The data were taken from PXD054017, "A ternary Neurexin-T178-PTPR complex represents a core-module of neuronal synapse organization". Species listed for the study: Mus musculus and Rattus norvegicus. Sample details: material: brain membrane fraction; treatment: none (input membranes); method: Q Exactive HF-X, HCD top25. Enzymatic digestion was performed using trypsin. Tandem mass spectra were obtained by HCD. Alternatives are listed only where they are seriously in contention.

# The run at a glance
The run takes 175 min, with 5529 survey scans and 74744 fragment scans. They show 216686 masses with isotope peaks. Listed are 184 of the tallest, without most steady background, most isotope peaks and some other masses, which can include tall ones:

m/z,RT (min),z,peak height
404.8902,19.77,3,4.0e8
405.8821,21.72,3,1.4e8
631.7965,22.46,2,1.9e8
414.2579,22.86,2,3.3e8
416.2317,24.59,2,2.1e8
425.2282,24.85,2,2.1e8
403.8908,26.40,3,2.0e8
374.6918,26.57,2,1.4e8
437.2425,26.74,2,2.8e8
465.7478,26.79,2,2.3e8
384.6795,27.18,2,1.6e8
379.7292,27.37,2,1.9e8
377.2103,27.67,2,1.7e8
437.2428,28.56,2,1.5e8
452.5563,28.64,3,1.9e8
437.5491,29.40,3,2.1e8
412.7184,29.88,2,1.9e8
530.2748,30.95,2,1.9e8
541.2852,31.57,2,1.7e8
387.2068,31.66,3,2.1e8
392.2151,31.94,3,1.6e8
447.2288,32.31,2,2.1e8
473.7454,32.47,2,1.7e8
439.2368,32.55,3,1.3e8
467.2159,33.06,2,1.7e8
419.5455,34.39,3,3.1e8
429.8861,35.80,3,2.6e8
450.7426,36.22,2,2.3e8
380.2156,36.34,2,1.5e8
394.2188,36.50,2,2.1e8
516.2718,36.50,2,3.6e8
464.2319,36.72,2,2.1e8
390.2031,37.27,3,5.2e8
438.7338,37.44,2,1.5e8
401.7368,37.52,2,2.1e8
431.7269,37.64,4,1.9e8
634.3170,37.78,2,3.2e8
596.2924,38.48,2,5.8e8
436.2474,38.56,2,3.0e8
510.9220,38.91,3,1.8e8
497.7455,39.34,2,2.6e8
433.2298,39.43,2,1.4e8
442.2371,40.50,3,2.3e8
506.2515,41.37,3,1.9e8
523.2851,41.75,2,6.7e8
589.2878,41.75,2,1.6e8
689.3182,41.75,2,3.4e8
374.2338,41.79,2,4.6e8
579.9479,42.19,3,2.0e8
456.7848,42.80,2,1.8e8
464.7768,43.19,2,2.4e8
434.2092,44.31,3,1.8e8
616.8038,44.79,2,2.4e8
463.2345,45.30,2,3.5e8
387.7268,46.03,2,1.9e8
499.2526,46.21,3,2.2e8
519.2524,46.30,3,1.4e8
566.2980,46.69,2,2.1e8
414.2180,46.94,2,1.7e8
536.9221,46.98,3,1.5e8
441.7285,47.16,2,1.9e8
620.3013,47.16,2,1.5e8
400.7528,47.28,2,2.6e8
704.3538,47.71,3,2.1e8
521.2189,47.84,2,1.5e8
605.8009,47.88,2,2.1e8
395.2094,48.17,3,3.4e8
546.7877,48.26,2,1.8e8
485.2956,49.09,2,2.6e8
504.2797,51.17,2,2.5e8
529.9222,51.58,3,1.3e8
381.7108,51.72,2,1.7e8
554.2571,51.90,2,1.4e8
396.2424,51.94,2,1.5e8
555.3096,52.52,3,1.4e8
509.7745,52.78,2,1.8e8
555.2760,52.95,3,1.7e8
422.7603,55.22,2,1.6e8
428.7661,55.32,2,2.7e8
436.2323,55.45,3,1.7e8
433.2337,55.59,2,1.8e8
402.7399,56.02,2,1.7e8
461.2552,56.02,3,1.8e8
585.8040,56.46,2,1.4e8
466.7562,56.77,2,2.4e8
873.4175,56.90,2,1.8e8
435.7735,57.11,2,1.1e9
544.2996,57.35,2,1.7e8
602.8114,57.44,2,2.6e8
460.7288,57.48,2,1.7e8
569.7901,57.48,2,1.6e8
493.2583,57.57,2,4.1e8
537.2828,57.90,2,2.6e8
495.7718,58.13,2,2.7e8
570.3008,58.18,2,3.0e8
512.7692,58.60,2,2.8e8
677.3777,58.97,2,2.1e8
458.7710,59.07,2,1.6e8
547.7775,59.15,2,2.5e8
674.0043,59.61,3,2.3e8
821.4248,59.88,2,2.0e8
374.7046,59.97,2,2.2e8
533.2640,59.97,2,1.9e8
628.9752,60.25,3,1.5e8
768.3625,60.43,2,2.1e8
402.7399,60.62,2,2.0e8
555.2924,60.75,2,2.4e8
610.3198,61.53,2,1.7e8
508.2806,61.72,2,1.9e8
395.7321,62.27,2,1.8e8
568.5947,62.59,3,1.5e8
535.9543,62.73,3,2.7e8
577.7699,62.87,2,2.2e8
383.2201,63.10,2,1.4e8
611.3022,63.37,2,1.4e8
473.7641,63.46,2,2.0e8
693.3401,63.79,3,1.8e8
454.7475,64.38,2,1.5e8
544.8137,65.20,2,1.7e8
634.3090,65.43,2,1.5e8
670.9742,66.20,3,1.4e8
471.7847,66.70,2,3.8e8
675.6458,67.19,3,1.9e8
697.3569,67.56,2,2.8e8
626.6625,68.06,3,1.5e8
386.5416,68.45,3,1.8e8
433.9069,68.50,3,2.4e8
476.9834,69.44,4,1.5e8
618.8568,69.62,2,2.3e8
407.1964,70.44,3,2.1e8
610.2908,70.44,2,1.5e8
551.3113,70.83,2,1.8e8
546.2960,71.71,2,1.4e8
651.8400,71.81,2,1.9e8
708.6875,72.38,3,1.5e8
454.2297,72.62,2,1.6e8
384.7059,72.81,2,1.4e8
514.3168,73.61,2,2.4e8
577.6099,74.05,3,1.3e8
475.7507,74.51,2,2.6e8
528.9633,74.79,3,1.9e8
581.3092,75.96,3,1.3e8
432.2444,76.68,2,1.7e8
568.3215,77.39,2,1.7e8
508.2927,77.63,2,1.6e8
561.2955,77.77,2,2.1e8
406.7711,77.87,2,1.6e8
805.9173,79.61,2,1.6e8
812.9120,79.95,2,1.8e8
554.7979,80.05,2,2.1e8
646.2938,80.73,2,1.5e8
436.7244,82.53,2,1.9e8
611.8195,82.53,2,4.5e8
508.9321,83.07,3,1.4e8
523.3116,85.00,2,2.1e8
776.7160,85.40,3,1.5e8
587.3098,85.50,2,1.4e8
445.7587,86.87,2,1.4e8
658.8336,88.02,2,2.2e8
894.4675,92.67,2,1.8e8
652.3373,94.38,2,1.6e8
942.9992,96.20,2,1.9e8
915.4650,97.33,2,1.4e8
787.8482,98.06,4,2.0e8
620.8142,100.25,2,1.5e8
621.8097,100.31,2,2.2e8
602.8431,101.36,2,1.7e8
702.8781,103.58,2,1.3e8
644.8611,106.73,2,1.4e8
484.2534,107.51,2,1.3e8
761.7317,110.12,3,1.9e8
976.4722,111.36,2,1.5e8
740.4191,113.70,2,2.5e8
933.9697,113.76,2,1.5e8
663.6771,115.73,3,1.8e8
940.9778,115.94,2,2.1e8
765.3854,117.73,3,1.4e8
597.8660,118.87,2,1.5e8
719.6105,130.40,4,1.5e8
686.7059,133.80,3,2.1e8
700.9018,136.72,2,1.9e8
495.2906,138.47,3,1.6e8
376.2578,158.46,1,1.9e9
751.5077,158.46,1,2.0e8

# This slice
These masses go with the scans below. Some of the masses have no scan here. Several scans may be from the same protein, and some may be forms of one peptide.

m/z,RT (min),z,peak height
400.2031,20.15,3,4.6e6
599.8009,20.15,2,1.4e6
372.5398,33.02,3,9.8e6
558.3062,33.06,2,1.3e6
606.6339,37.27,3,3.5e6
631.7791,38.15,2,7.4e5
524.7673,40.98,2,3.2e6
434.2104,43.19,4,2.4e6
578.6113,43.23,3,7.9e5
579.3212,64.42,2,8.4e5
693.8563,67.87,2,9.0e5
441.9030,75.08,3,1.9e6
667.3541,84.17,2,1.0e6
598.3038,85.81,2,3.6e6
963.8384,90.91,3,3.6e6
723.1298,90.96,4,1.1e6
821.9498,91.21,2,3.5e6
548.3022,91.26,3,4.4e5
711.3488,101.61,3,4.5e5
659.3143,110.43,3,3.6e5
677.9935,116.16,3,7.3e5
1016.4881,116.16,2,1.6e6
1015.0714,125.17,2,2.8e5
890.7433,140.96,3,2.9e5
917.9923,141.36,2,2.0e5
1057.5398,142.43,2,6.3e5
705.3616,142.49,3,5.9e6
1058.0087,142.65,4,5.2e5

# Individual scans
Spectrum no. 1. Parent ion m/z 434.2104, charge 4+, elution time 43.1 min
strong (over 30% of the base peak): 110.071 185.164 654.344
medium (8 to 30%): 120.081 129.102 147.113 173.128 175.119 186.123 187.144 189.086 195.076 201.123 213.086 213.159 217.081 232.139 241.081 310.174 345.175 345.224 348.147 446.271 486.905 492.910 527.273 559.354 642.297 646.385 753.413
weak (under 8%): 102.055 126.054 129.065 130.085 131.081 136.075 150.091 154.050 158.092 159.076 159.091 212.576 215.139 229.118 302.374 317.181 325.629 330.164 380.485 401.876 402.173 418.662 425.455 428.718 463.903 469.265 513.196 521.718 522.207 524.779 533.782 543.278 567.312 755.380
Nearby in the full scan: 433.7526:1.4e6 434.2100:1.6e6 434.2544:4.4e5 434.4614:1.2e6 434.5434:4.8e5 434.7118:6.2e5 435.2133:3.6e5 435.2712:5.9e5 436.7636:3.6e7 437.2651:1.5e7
Peak annotations:
y1 +R	175.119
y2 +G	232.139
y3 +L	345.224
y4 +T	446.271
y5 +L	559.354
y6 +S	646.385
y9^2+ +GPH	469.265
y10^2+ +E	533.782
y11^3+ +H	401.876
y13^3+ +AD	463.903
y14^3+ +S	492.910
y1-NH3	158.092
y10-H2O^2+	524.779
b2-NH3	241.081
b5-H2O	513.196
b6-H2O^2+	325.629
b8-H2O^2+	418.662
immonium E	102.055
immonium H	110.071
Candidate: QESADHEGPHSLTLGR (near certain, 99%)
Protein: Spectrin beta chain (Sptbn4, E9PX29)

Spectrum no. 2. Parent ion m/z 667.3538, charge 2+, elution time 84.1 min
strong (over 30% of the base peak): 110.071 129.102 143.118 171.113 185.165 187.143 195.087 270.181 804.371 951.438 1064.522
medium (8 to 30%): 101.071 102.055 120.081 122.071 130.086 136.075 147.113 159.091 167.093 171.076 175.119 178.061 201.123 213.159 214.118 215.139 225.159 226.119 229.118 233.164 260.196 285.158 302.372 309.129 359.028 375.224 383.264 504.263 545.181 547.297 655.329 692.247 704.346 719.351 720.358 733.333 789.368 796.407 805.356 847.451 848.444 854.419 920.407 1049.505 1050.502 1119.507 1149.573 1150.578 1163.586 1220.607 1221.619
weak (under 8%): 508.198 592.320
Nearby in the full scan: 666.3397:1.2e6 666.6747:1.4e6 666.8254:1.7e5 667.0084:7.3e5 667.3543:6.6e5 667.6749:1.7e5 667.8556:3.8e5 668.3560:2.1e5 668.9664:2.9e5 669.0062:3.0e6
Peak annotations:
y1 +K	147.113
y2 +I	260.196
y3 +D	375.224
y4 +E	504.263
y6 +ND	733.333
y7 +A	804.371
y8 +F	951.438
y9 +I	1064.522
y10 +V	1163.586
b2 +AV	171.113
b3 +V	270.181
b4 +I	383.264
y1-H2O	129.102
y1-NH3	130.086
a2	143.118
int. VI-CO	185.165
int. DI-CO	201.123
int. VI	213.159
int. DI	229.118
immonium E	102.055
immonium F	120.081
Candidate: AVVIFANDEDIK (near certain, 99%)
Protein: Metabotropic glutamate receptor 7 (Grm7, Q68ED2)
Likely co-fragmented peptide: GHNVALWAVSDKGDVLC[Carbamidomethyl]R/3 at m/z 666.34, with y1 175.119, b2 195.087, b3 309.129, y4 547.297, b6 592.320, y6 719.351, y7 847.451, y9 1049.505

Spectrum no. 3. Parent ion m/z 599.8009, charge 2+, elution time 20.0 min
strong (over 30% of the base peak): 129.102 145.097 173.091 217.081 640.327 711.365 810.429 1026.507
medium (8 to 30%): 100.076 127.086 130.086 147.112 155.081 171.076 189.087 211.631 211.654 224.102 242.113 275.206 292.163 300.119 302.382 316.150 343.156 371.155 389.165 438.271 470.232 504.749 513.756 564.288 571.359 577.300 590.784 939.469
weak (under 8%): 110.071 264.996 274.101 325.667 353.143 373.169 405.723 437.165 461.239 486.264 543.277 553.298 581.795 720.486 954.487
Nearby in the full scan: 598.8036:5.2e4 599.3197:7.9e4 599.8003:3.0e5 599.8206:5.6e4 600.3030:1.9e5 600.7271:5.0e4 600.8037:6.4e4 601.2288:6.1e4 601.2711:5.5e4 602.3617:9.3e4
Peak annotations:
y1 +K	147.112
y2 +K	275.206
y3 +Y	438.271
y4 +D	553.298
y5 +S	640.327
y6 +A	711.365
y7 +V	810.429
y7^2+	405.723
y8 +E	939.469
y8^2+	470.232
y9 +S	1026.507
y9^2+	513.756
y10^2+ +T	564.288
b2 +AT	173.091
b4 +SE	389.165
y1-H2O	129.102
y1-NH3	130.086
y8-H2O^2+	461.239
y9-H2O^2+	504.749
b2-H2O	155.081
b3-H2O	242.113
b4-H2O	371.155
a2	145.097
parent-H2O^2+	590.784
int. TS-H2O	171.076
int. TS	189.087
int. SE	217.081
int. ASD	274.101
int. YK	292.163
int. SEV	316.150
int. VASD	373.169
int. ASDY	437.165
Candidate: ATSEVASDYKK (near certain, 99%)
Protein: Spectrin beta chain (Sptbn4, E9PX29)

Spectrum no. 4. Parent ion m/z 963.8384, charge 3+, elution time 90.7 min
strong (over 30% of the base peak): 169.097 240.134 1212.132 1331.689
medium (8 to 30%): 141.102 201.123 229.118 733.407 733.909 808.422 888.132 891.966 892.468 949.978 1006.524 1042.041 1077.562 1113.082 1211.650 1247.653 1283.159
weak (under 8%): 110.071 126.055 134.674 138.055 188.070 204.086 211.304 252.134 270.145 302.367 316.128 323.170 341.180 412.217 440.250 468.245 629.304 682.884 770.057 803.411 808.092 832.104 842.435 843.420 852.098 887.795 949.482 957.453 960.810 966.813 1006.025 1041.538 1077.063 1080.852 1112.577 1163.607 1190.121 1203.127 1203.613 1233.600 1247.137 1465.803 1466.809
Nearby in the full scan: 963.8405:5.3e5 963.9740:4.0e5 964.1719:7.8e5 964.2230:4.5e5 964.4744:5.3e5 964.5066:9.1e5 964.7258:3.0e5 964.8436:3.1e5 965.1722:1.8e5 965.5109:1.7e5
Peak annotations:
y13^2+	682.884
y14 +T	1465.803
y14^2+	733.407
y17^2+ +TTD	891.966
y18^2+ +D	949.482
y19^2+ +L	1006.025
y20^2+ +A	1041.538
y21^2+ +A	1077.063
y22^2+ +A	1112.577
y25^2+ +APT	1247.137
y27^3+ +PA	887.795
b2 +VE	229.118
b5 +PAA	468.245
b9	808.422
y24-NH3^2+	1203.127
a2	201.123
a5	440.250
int. PAA	240.134
int. APT-H2O	252.134
int. APT	270.145
int. AAPT	341.180
int. PTAAA	412.217
y14^2+ iso1	733.909
y17^2+ iso1	892.468
y19^2+ iso1	1006.524
y24-NH3^2+ iso1	1203.613
y14 iso1	1466.809
Candidate: VEPAAPTAAALDTTDTPGTPAATELVRPR (very likely, 90%)
Protein: Spectrin beta chain (Sptbn4, E9PX29)

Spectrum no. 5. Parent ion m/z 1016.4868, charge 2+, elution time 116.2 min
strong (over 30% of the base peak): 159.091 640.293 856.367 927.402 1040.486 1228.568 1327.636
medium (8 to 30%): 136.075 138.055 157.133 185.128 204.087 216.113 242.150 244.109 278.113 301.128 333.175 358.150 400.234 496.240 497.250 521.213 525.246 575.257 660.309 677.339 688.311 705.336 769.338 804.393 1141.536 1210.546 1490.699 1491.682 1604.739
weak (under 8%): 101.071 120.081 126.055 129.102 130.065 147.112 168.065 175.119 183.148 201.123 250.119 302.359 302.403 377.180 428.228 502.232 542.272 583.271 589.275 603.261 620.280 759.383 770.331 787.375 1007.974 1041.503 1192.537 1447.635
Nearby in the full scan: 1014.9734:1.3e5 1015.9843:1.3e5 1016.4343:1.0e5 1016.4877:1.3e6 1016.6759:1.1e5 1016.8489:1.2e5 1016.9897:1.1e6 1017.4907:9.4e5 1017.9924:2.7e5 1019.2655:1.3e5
Peak annotations:
y1 +K	147.112
y3 +GE	333.175
y4 +Y	496.240
y5 +S	583.271
y6 +G	640.293
y7 +E	769.338
y8 +S	856.367
y9 +A	927.402
y10 +L	1040.486
y11 +T	1141.536
y12 +S	1228.568
y13 +V	1327.636
y14 +Y	1490.699
y15 +N	1604.739
b2 +AL	185.128
b3 +G	242.150
b4 +W	428.228
b5 +N	542.272
b6 +Y	705.336
y1-H2O	129.102
b5-NH3	525.246
b6-NH3	688.311
b7-NH3	787.375
a2	157.133
a4	400.234
a6	677.339
parent-NH3^2+	1007.974
int. GW-CO	216.113
int. GW	244.109
int. NY-CO	250.119
int. NY	278.113
int. WN	301.128
int. GWN	358.150
int. NYV	377.180
int. GWNY	521.213
immonium Y	136.075
immonium W	159.091
y7 iso1	770.331
y10 iso1	1041.503
y14 iso1	1491.682
Candidate: ALGWNYVSTLASEGSYGEK (near certain, 99%)
Protein: Metabotropic glutamate receptor 7 (Grm7, Q68ED2)

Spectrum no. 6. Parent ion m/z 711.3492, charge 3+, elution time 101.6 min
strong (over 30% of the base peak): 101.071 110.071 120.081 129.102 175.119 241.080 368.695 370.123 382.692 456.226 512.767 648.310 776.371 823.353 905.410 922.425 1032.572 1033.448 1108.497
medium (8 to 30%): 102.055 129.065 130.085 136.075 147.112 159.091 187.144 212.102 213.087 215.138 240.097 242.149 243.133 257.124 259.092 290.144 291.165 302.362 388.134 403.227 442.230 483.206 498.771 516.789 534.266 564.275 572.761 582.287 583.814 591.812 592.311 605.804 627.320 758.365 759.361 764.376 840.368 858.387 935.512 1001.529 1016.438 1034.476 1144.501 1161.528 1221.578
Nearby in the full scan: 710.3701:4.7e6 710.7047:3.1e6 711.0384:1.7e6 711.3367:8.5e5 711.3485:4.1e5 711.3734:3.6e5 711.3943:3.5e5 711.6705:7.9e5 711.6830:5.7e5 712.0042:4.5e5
Peak annotations:
y1 +K	147.112
y3 +GS	291.165
y5 +SW	564.275
y8 +GSD	823.353
y9 +V	922.425
y10 +W	1108.497
y11 +L	1221.578
b6	627.320
b7 +H	764.376
b7^2+	382.692
b8^2+ +F	456.226
b9^2+ +L	512.767
b10^2+ +W	605.804
y1-H2O	129.102
y1-NH3	130.085
b14-NH3^2+	776.371
immonium Q	101.071
immonium H	110.071
immonium F	120.081
immonium W	159.091
Candidate: RADQVGHFLWVGSDSWGSK (near certain, 99%)
Protein: Metabotropic glutamate receptor 7 (Grm7, Q68ED2)

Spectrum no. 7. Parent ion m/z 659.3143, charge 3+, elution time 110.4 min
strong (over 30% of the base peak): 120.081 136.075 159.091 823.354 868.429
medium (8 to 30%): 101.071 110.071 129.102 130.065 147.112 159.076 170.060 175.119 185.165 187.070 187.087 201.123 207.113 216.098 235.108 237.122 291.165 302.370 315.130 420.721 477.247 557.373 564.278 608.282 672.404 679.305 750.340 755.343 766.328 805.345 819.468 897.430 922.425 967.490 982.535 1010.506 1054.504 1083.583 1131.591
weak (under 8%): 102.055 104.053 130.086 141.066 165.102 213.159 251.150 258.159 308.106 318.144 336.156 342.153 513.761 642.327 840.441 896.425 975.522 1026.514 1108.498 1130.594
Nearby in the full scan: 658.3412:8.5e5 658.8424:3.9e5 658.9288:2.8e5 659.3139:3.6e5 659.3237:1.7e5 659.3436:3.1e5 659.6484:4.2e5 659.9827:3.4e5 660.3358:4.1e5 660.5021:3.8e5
Against scan 6, the neutral mass is about 156.10 Da lighter. The peaks in common include that scan's y1, y3, y5, y8, y9 and y10. Moved by the same mass: scan 6's b7 to 608.282 (b6 here).
Peak annotations:
y1 +K	147.112
y3 +GS	291.165
y4 +W	477.247
y5 +S	564.278
y6 +D	679.305
y7 +S	766.328
y8 +G	823.354
y9 +V	922.425
y10 +W	1108.498
b2 +AD	187.070
b3 +Q	315.130
b6 +VGH	608.282
b7 +F	755.343
b8 +L	868.429
b9 +W	1054.504
b14^2+	750.340
y1-H2O	129.102
y1-NH3	130.086
y8-H2O	805.345
a2	159.076
a8	840.441
a9	1026.514
int. GHF	342.153
immonium Q	101.071
immonium H	110.071
immonium F	120.081
immonium W	159.091
Candidate: ADQVGHFLWVGSDSWGSK (near certain, 99%)
Protein: Metabotropic glutamate receptor 7 (Grm7, Q68ED2)

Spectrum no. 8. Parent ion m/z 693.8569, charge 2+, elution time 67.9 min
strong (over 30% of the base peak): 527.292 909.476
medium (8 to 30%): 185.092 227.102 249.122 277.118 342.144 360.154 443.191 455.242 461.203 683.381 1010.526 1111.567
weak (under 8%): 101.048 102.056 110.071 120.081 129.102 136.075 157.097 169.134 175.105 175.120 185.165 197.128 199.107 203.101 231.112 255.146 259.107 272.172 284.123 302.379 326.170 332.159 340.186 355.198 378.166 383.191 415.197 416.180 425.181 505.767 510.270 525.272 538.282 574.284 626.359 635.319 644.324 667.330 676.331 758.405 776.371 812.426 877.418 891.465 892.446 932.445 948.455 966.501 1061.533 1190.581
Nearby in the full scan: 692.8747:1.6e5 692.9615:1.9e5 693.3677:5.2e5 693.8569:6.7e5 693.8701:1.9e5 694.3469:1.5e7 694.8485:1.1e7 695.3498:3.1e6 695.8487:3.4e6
Peak annotations:
y1 +R	175.120
y6	776.371
y7 +T	877.418
y8 +A	948.455
y9 +L	1061.533
y10 +E	1190.581
y11^2+ +P	644.324
b2 +VP	197.128
b3 +E	326.170
y11-H2O^2+	635.319
a2	169.134
immonium E	102.056
Candidate: VPELATC[Propionamide]QELGR (long shot, 35%)
Protein: Spectrin beta chain (Sptbn4, E9PX29), if the peptide is right

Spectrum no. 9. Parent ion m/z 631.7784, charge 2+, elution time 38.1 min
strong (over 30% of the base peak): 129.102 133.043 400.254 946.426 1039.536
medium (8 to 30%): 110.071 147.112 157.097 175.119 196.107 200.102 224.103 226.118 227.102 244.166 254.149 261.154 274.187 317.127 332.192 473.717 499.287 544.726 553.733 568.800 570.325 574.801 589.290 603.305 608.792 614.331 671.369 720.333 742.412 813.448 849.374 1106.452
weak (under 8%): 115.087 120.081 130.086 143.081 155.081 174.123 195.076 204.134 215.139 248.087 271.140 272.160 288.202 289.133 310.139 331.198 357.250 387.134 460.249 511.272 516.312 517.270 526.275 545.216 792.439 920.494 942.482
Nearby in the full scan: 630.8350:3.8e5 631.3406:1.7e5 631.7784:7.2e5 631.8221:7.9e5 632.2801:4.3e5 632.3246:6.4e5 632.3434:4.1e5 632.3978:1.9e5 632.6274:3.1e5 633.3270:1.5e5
Peak annotations:
y1 +K	147.112
y2 +G	204.134
y3 +G	261.154
y4 +A	332.192
y5 +Q	460.249
y6 +E	589.290
y7 +M	720.333
y8 +E	849.374
y9 +P	946.426
y9^2+	473.717
y10 +C[Carbamidomethyl]	1106.452
y10^2+	553.733
b2 +GV	157.097
b3 +C[Carbamidomethyl]	317.127
y1-NH3	130.086
y10-H2O^2+	544.726
y10-NH3^2+	545.216
a2	129.102
a3	289.133
int. C[Carbamidomethyl]PE	387.134
immonium C(cam)	133.043
Candidate: GVC[Carbamidomethyl]PEMEQAGGK (near certain, 99%)
Protein: Metabotropic glutamate receptor 7 (Grm7, Q68ED2)

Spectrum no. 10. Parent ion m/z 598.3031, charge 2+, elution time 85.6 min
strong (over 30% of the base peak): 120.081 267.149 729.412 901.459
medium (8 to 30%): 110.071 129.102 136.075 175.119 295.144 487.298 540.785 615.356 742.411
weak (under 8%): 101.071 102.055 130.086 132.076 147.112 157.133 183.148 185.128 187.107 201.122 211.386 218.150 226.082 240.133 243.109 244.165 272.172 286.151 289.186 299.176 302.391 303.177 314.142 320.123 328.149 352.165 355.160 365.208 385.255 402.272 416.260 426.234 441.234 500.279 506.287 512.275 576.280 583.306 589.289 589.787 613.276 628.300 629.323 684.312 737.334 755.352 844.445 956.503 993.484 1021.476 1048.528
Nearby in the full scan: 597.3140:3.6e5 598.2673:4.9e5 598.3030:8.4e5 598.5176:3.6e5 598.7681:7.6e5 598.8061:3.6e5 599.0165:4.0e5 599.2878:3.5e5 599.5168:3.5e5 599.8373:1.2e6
Peak annotations:
y1 +K	147.112
y2 +A	218.150
y3 +A	289.186
y4 +L	402.272
y7 +PTE	729.412
y7^2+	365.208
y8 +D	844.445
y9 +G	901.459
y10 +F	1048.528
b2 +FF	295.144
b3 +G	352.165
y1-H2O	129.102
y1-NH3	130.086
y2-NH3	201.122
a2	267.149
parent-NH3^2+	589.787
int. LA-CO	157.133
int. LA	185.128
int. FGD	320.123
int. PTE	328.149
int. PTEL	441.234
int. PTELA	512.275
int. PTELAA	583.306
immonium E	102.055
immonium F	120.081
Candidate: FFGDPTELAAK (near certain, 99%)
Protein: Spectrin beta chain (Sptbn4, E9PX29)

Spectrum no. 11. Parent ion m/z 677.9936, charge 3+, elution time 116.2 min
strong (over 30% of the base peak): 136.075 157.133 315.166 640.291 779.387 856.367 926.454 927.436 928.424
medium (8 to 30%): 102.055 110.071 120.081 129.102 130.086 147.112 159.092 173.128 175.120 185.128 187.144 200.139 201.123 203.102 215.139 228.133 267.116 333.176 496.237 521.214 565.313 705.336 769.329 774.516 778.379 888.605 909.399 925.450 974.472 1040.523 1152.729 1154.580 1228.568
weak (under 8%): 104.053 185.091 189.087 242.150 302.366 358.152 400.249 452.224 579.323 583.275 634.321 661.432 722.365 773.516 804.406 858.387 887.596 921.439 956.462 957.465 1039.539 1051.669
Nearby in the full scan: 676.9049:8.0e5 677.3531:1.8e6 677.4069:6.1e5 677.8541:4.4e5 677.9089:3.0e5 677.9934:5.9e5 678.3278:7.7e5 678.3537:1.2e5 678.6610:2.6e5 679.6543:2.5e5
The same neutral mass as scan 5, in a different charge state and at about the same time. Recurring here: scan 5's y1, y3, y4, y5, y6, y7, y8 and y12.
Peak annotations:
y1 +K	147.112
y3 +GE	333.176
y4 +Y	496.237
y5 +S	583.275
y6 +G	640.291
y7 +E	769.329
y8 +S	856.367
y12	1228.568
b2 +AL	185.128
b3 +G	242.150
b6 +WNY	705.336
b7 +V	804.406
y1-H2O	129.102
y1-NH3	130.086
y3-H2O	315.166
y9-H2O	909.399
b9-H2O	974.472
a2	157.133
int. TL-CO	187.144
int. ST	189.087
int. TL	215.139
int. GWN	358.152
int. GWNY	521.214
immonium E	102.055
immonium Y	136.075
immonium W	159.092
Candidate: ALGWNYVSTLASEGSYGEK (near certain, 99%)
Protein: Metabotropic glutamate receptor 7 (Grm7, Q68ED2)

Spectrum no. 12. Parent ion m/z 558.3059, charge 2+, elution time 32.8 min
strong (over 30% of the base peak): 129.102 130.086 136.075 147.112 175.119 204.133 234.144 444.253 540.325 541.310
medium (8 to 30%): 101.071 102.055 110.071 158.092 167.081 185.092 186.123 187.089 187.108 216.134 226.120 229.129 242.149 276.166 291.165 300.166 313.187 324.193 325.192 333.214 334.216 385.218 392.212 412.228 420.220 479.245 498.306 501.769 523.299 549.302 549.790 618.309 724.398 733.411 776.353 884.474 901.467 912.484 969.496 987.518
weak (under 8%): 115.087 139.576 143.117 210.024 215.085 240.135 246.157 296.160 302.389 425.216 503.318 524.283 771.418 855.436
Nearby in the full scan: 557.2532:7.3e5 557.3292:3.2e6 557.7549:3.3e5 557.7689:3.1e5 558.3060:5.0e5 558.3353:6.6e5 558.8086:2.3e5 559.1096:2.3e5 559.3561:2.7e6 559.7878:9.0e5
Peak annotations:
y1 +K	147.112
y2 +G	204.133
y3 +S	291.165
y4 +T	392.212
y6 +PE	618.309
y8^2+ +RL	444.253
y9^2+ +D	501.769
b3 +IDR	385.218
b4 +L	498.306
b6 +PE	724.398
b8 +TS	912.484
b9 +G	969.496
y1-H2O	129.102
y1-NH3	130.086
y2-H2O	186.123
y2-NH3	187.108
a8	884.474
parent-H2O^2+	549.302
parent-NH3^2+	549.790
immonium E	102.055
Candidate: IDRLPETSGK (near certain, 99%)
Protein: Spectrin beta chain (Sptbn4, E9PX29)

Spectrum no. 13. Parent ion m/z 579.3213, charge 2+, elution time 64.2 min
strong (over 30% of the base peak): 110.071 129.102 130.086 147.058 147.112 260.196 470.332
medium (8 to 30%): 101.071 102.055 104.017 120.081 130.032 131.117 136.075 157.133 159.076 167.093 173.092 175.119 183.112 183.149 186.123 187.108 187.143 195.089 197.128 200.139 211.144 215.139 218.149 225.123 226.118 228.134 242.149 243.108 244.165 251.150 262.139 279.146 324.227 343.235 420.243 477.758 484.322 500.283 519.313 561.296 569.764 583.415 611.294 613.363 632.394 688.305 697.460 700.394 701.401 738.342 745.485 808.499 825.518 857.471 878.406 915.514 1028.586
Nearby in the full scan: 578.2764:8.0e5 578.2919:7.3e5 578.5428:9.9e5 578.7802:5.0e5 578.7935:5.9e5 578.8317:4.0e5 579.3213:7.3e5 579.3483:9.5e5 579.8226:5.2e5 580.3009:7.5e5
Peak annotations:
y1 +K	147.112
y2 +I	260.196
y4 +PI	470.332
y5 +I	583.415
y6 +N	697.460
y7 +Q	825.518
y8^2+ +C[Propionamide]	500.283
b2 +TG	159.076
b6	688.305
y1-H2O	129.102
y1-NH3	130.086
int. IPI	324.227
immonium Q	101.071
Candidate: TGC[Propionamide]QNIPIIK (very likely, 90%)
Protein: Metabotropic glutamate receptor 7 (Grm7, Q68ED2)

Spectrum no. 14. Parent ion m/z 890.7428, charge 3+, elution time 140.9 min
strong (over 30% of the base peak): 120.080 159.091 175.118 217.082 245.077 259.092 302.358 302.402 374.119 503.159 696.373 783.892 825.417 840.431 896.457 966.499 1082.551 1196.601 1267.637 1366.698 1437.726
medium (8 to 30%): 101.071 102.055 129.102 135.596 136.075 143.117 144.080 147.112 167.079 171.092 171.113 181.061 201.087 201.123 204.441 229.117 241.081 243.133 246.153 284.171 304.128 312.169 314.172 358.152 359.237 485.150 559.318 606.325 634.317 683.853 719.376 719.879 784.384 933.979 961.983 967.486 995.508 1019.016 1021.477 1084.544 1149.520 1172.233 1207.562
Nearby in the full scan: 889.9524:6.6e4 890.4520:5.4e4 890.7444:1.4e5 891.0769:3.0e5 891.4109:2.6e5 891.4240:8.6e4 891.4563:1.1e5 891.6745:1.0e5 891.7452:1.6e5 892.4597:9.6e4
Peak annotations:
y1 +R	175.118
y2 +A	246.153
y3 +I	359.237
y5 +AE	559.318
y6 +H	696.373
y7 +E	825.417
y8 +A	896.457
y9 +V	995.508
y10 +S	1082.551
y11 +N	1196.601
y12 +A	1267.637
y12^2+	634.317
y13 +V	1366.698
y13^2+	683.853
y14 +A	1437.726
y14^2+	719.376
y15^2+ +E	783.892
y16^2+ +L	840.431
y18^2+ +GW	961.983
y19^2+ +N	1019.016
y20^2+ +M	1084.544
b2 +DE	245.077
b3 +E	374.119
b4 +E	503.159
b4-H2O	485.150
a2	217.082
int. AV-CO	143.117
int. AV	171.113
int. EA	201.087
int. EE-H2O	241.081
int. LE	243.133
int. EE	259.092
int. LEA	314.172
int. NGW	358.152
immonium E	102.055
immonium W	159.091
y14^2+ iso1	719.879
y15^2+ iso1	784.384
Candidate: DEEEMNGWLEAVANSVAEHAEIAR (near certain, 99%)
Protein: Spectrin beta chain (Sptbn4, E9PX29)

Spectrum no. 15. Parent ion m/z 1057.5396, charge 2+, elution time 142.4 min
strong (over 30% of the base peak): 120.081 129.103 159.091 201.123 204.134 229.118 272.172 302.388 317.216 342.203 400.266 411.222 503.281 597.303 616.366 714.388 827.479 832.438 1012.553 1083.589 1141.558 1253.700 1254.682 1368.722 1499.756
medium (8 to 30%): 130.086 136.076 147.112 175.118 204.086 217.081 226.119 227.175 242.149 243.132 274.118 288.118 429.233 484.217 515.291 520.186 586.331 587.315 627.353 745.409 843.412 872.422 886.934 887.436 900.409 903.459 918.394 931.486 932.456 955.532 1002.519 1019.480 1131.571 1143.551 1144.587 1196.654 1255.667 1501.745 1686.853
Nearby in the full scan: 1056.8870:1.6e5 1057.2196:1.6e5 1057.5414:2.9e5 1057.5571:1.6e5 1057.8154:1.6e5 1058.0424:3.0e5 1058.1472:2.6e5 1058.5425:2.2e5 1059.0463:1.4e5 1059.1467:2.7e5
Peak annotations:
y1 +R	175.118
y2 +P	272.172
y3 +K	400.266
y4 +D	515.291
y5 +A	586.331
y7 +GA	714.388
y8 +I	827.479
y9 +Q	955.532
y10 +G	1012.553
y11 +A	1083.589
y12 +I	1196.654
y13 +G	1253.700
y13^2+	627.353
y14 +D	1368.722
y15 +M	1499.756
y16^2+ +W	843.412
y17^2+ +S	886.934
b2 +DL	229.118
b3 +L	342.203
b4 +S	429.233
b8	918.394
b4-H2O	411.222
b5-H2O	597.303
a2	201.123
int. LL	227.175
int. QI	242.149
int. SW	274.118
int. SWMD	520.186
immonium W	159.091
y17^2+ iso1	887.436
Candidate: DLLSWMDGIAGQIGAADKPR (near certain, 99%)
Protein: Spectrin beta chain (Sptbn4, E9PX29)

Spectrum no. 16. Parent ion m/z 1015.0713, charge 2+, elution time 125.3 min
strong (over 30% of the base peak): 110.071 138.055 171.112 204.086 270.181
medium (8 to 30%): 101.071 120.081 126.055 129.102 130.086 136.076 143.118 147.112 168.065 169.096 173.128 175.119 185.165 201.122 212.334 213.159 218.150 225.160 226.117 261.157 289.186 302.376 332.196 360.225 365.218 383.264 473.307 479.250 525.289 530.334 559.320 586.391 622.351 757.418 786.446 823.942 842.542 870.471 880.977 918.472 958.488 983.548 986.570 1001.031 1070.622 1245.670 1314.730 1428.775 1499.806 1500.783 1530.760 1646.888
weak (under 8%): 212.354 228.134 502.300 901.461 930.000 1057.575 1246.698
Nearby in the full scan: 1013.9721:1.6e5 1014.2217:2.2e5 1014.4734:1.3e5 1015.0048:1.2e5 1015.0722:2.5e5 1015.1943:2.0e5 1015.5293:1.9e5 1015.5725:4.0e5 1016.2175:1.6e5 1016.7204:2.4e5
Compared with scan 2, the neutral mass is about 695.43 Da heavier. The peaks in common include scan 2's b2, b3, b4 and y1. Shifted by that mass: that scan's y6 to 1428.775 (y13 here), y7 to 1499.806 (y14 here), y8 to 1646.888 (y15 here).
Peak annotations:
y1 +K	147.112
y2 +A	218.150
y3 +A	289.186
y4 +A	360.225
y5 +L	473.307
y6 +I	586.391
y8 +KQ	842.542
y12	1314.730
y13 +N	1428.775
y14 +A	1499.806
y15 +F	1646.888
y15^2+	823.942
b2 +AV	171.112
b3 +V	270.181
b4 +I	383.264
b5 +F	530.334
y1-H2O	129.102
y1-NH3	130.086
y2-NH3	201.122
a2	143.118
int. VI-CO	185.165
int. VI	213.159
int. IF	261.157
int. IFA	332.196
immonium Q	101.071
immonium F	120.081
Candidate: AVVIFANDEDIKQILAAAK (near certain, 99%)
Protein: Metabotropic glutamate receptor 7 (Grm7, Q68ED2)

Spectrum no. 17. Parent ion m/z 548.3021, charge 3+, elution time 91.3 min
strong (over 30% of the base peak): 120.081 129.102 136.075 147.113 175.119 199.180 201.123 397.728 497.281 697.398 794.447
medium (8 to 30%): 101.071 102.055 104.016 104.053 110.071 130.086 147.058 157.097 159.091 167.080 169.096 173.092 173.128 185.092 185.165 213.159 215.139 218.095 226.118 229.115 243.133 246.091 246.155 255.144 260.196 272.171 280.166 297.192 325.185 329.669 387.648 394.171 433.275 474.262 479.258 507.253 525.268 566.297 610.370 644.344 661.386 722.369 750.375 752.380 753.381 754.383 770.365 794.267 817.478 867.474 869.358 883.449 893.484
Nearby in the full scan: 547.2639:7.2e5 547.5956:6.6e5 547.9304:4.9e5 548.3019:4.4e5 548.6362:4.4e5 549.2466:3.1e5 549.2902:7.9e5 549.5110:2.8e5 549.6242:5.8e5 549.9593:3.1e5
Peak annotations:
y1 +R	175.119
y2 +P	272.171
y4 +PQ	497.281
y5 +L	610.370
y6 +S	697.398
y7 +P	794.447
y7^2+	397.728
b6	525.268
b9 +PAG	750.375
y2-NH3	255.144
b5-H2O	394.171
b6-H2O	507.253
a1	102.055
a2	173.092
int. AGP	226.118
int. GPGI	325.185
immonium Q	101.071
Candidate: EAGPGIPAGVPSLPQPR (near certain, 99%)
Protein: Spectrin beta chain (Sptbn4, E9PX29)

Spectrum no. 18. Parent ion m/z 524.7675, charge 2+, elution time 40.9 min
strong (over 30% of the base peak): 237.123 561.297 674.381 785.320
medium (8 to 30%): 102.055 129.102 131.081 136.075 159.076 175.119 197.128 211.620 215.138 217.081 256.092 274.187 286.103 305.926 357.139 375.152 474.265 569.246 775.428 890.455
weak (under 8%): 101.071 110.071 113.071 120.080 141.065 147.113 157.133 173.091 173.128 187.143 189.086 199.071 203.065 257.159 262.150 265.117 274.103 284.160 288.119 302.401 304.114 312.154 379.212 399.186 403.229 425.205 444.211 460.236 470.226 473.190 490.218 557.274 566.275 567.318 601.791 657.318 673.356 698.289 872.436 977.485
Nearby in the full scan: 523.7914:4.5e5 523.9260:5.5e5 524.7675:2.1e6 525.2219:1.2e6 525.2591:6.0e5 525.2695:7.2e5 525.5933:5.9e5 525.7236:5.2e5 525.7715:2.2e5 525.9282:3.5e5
Peak annotations:
y1 +R	175.119
y2 +V	274.187
y3 +E	403.229
y4 +A	474.265
y5 +S	561.297
y6 +L	674.381
y7 +T	775.428
y8 +D	890.455
y9 +S	977.485
b2 +AS	159.076
b3 +D	274.103
b4 +T	375.152
y2-NH3	257.159
y7-H2O^2+	379.212
y8-H2O	872.436
b2-H2O	141.065
b3-H2O	256.092
b4-H2O	357.139
b5-H2O	470.226
a2	131.081
int. TL-CO	187.143
int. DT-CO	189.086
int. TL-H2O	197.128
int. DT-H2O	199.071
int. SD	203.065
int. TL	215.138
int. DT	217.081
int. SDT-H2O	286.103
int. SAE	288.119
int. SDT	304.114
immonium E	102.055
Candidate: ASDTLSAEVR (near certain, 99%)
Protein: Spectrin beta chain (Sptbn4, E9PX29)

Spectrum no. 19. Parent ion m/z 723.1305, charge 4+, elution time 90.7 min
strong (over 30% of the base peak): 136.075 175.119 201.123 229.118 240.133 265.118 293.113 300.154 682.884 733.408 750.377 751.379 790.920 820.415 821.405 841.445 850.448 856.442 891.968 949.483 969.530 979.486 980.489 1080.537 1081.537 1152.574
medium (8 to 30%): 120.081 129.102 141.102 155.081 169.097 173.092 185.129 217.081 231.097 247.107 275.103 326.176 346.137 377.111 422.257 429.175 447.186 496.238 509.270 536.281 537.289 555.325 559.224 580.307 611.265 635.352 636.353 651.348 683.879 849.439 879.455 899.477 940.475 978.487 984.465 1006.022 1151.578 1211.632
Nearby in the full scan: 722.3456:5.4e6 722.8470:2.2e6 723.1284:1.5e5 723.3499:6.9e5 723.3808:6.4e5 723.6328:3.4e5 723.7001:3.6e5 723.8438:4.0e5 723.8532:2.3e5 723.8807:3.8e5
The same neutral mass as scan 4, at another charge and at about the same time. Shared peaks include that scan's b2, y13^2+, y14^2+, y17^2+, y18^2+ and y19^2+.
Peak annotations:
y1 +R	175.119
y10^2+	555.325
y13^2+ +PGT	682.884
y14^2+ +T	733.408
y15^2+ +D	790.920
y16^2+ +T	841.445
y17^2+ +T	891.968
y18^2+ +D	949.483
y19^2+ +L	1006.022
y24^2+	1211.632
b2 +VE	229.118
b10	879.455
y18-H2O^2+	940.475
a2	201.123
int. PAA	240.133
int. ALD	300.154
int. PAAPTA	509.270
Candidate: VEPAAPTAAALDTTDTPGTPAATELVRPR (very likely, 90%)
Protein: Spectrin beta chain (Sptbn4, E9PX29)

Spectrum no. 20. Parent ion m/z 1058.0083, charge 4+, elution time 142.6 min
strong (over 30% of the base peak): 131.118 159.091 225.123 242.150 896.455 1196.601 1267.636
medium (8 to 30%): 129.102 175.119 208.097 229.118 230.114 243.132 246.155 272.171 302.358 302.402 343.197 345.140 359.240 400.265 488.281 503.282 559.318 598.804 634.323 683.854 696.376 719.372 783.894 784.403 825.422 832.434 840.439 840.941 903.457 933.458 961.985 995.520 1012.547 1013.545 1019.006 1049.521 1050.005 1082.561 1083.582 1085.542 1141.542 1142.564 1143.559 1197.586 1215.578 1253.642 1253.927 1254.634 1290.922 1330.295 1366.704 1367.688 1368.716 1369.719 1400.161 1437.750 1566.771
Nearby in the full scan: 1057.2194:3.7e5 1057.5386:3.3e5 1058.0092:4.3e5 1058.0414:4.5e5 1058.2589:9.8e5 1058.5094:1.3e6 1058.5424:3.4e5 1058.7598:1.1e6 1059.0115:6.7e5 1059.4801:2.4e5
Against scan 14, this peptide measures about 1558.80 Da heavier. Recurring here: that scan's y13, y13^2+, y14, y14^2+, y15^2+, y16^2+, y18^2+ and y19^2+.
Peak annotations:
y1 +R	175.119
y2 +A	246.155
y3 +I	359.240
y4 +E	488.281
y5 +A	559.318
y6 +H	696.376
y7 +E	825.422
y8 +A	896.455
y9 +V	995.520
y10 +S	1082.561
y11 +N	1196.601
y11^2+	598.804
y12 +A	1267.636
y12^2+	634.323
y13 +V	1366.704
y13^2+	683.854
y14 +A	1437.750
y14^2+	719.372
y15 +E	1566.771
y15^2+	783.894
y16^2+ +L	840.439
y18^2+ +GW	961.985
y19^2+ +N	1019.006
b2 +LQ	242.150
b3 +T	343.197
b35^3+	1290.922
b2-NH3	225.123
b11-NH3	1215.578
int. QT	230.114
int. LE	243.132
int. TQD	345.140
int. EFLL	503.282
immonium W	159.091
y15^2+ iso1	784.403
y16^2+ iso1	840.941
y11 iso1	1197.586
y13 iso1	1367.688
Candidate: LQTQDGSEFLLQAKDEEEMNGWLEAVANSVAEHAEIAR (near certain, 99%)
Protein: Spectrin beta chain (Sptbn4, E9PX29)
Likely co-fragmented peptide: DLLSWMDGIAGQIGAADKPR/2 at m/z 1057.54, with b2 229.118, y2 272.171, y3 400.265, y10 1012.547, y11 1083.582, y14 1368.716

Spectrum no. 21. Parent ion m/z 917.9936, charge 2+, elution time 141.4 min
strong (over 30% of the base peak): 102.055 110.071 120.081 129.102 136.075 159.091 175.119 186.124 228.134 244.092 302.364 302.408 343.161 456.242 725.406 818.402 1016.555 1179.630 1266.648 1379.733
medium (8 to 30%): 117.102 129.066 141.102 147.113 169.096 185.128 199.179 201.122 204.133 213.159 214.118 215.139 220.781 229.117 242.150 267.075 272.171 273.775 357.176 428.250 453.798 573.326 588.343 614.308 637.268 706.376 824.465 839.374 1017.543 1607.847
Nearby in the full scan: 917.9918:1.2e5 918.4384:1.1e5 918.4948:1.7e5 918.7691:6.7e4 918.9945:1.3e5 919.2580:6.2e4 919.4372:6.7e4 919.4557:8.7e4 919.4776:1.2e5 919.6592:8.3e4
Peak annotations:
y1 +R	175.119
y9	1016.555
y10 +Y	1179.630
y11 +S	1266.648
y12 +I	1379.733
y14 +DL	1607.847
b2 +VQ	228.134
b3 +D	343.161
b4 +L	456.242
a4	428.250
int. QDL	357.176
immonium Y	136.075
y9 iso1	1017.543
Candidate: VQDLISYVVNMGLIDR (near certain, 99%)
Protein: S phase cyclin A-associated protein in the ER (Scaper, F8VQ70)

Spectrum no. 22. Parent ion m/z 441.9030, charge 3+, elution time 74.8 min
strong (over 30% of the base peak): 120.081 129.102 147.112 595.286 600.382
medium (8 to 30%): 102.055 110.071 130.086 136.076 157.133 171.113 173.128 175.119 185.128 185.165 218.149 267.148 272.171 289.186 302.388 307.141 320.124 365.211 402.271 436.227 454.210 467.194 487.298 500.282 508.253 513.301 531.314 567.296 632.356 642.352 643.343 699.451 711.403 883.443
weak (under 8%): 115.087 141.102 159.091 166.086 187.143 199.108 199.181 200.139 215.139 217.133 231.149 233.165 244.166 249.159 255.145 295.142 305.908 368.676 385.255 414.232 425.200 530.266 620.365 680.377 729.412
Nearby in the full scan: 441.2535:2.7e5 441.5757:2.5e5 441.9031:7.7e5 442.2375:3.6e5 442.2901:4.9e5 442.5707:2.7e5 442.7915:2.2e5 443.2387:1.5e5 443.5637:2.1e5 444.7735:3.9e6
Compared with scan 10, the neutral mass is about 128.10 Da heavier. Shared peaks include scan 10's y1, y2, y3, y4, y7 and y7^2+.
Peak annotations:
y1 +K	147.112
y2 +A	218.149
y3 +A	289.186
y4 +L	402.271
y5 +E	531.314
y6 +T	632.356
y7 +P	729.412
y7^2+	365.211
b5	595.286
y1-H2O	129.102
y1-NH3	130.086
y2-H2O	200.139
y5-H2O	513.301
y7-H2O	711.403
y9-H2O	883.443
a5	567.296
parent-NH3^3+	436.227
int. FGD	320.124
int. FFGD	467.194
immonium E	102.055
immonium F	120.081
Candidate: KFFGDPTELAAK (near certain, 99%)
Protein: Spectrin beta chain (Sptbn4, E9PX29)

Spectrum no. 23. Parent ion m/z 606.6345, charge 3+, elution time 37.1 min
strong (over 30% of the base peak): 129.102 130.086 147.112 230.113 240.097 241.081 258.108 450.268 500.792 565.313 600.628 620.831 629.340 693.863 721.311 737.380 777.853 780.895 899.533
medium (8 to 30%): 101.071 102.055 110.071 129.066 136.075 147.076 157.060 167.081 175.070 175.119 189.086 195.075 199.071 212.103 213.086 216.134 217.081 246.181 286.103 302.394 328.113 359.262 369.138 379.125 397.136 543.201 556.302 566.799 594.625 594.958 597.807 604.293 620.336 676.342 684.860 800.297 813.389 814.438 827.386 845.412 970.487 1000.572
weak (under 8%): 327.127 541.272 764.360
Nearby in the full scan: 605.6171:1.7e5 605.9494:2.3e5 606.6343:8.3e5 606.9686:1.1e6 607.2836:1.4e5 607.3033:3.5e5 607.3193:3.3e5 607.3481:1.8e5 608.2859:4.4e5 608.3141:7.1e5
Peak annotations:
y1 +K	147.112
y2 +V	246.181
y3 +L	359.262
y8	899.533
y8^2+	450.268
y9 +T	1000.572
y9^2+	500.792
y10^2+ +E	565.313
y11^2+ +Q	629.340
y12^2+ +E	693.863
y13^2+ +S	737.380
y14^2+ +S	780.895
y15^2+ +E	845.412
b2 +QE	258.108
y1-H2O	129.102
y1-NH3	130.086
y10-H2O^2+	556.302
y11-H2O^2+	620.336
y11-NH3^2+	620.831
y12-H2O^2+	684.860
b2-H2O	240.097
b2-NH3	241.081
b3-H2O	327.127
b3-NH3	328.113
b5-H2O	543.201
b7-H2O	800.297
b13-H2O^2+	721.311
b14-H2O^2+	777.853
b15-H2O^2+	827.386
a1	101.071
a2	230.113
parent-H2O^3+	600.628
int. SS-CO	147.076
int. SS-H2O	157.060
int. SS	175.070
int. ES-CO	189.086
int. ES-H2O	199.071
int. ES	217.081
int. PTRGE	541.272
immonium E	102.055
Candidate: QESSEQETPTRGELVK (near certain, 99%)
Protein: Spectrin beta chain (Sptbn4, E9PX29)

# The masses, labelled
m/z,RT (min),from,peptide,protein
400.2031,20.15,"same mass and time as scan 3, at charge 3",ATSEVASDYKK,Sptbn4
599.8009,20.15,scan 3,ATSEVASDYKK,Sptbn4
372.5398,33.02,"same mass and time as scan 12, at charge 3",IDRLPETSGK,Sptbn4
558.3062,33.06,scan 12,IDRLPETSGK,Sptbn4
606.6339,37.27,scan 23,QESSEQETPTRGELVK,Sptbn4
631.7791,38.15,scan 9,GVC[Carbamidomethyl]PEMEQAGGK,Grm7
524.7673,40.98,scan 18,ASDTLSAEVR,Sptbn4
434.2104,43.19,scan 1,QESADHEGPHSLTLGR,Sptbn4
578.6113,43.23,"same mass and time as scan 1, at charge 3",QESADHEGPHSLTLGR,Sptbn4
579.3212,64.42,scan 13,TGC[Propionamide]QNIPIIK,Grm7
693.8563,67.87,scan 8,VPELATC[Propionamide]QELGR (only a guess),"Sptbn4, if the peptide is right"
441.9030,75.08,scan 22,KFFGDPTELAAK,Sptbn4
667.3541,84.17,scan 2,AVVIFANDEDIK,Grm7
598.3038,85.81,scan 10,FFGDPTELAAK,Sptbn4
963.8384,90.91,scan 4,VEPAAPTAAALDTTDTPGTPAATELVRPR,Sptbn4
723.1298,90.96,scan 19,VEPAAPTAAALDTTDTPGTPAATELVRPR,Sptbn4
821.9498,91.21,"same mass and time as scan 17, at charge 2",EAGPGIPAGVPSLPQPR,Sptbn4
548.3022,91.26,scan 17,EAGPGIPAGVPSLPQPR,Sptbn4
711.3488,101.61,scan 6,RADQVGHFLWVGSDSWGSK,Grm7
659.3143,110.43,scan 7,ADQVGHFLWVGSDSWGSK,Grm7
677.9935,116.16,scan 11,ALGWNYVSTLASEGSYGEK,Grm7
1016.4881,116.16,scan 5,ALGWNYVSTLASEGSYGEK,Grm7
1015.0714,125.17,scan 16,AVVIFANDEDIKQILAAAK,Grm7
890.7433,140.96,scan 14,DEEEMNGWLEAVANSVAEHAEIAR,Sptbn4
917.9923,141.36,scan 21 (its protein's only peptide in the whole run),VQDLISYVVNMGLIDR,Scaper (rests on one peptide)
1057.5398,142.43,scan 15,DLLSWMDGIAGQIGAADKPR,Sptbn4
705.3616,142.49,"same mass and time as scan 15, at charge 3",DLLSWMDGIAGQIGAADKPR,Sptbn4
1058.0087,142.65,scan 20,LQTQDGSEFLLQAKDEEEMNGWLEAVANSVAEHAEIAR,Sptbn4

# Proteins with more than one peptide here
- Scans 1, 3, 4, 10, 12, 14, 15, 17, 18, 19, 20, 22 and 23: 12 peptides of Spectrin beta chain (Sptbn4, E9PX29). These scans cover residues 1949-1968, 2128-2139, 2160-2169, 2188-2226, 2266-2281, 2299-2314, 2330-2346, 2477-2487 and 2494-2531 of its 2561 residues. Scan 8 may belong here too.
- Scans 2, 5, 6, 7, 9, 11, 13 and 16: 7 peptides of Metabotropic glutamate receptor 7 (Grm7, Q68ED2). These scans cover residues 215-233, 282-319, 435-446 and 574-583 of its 915 residues.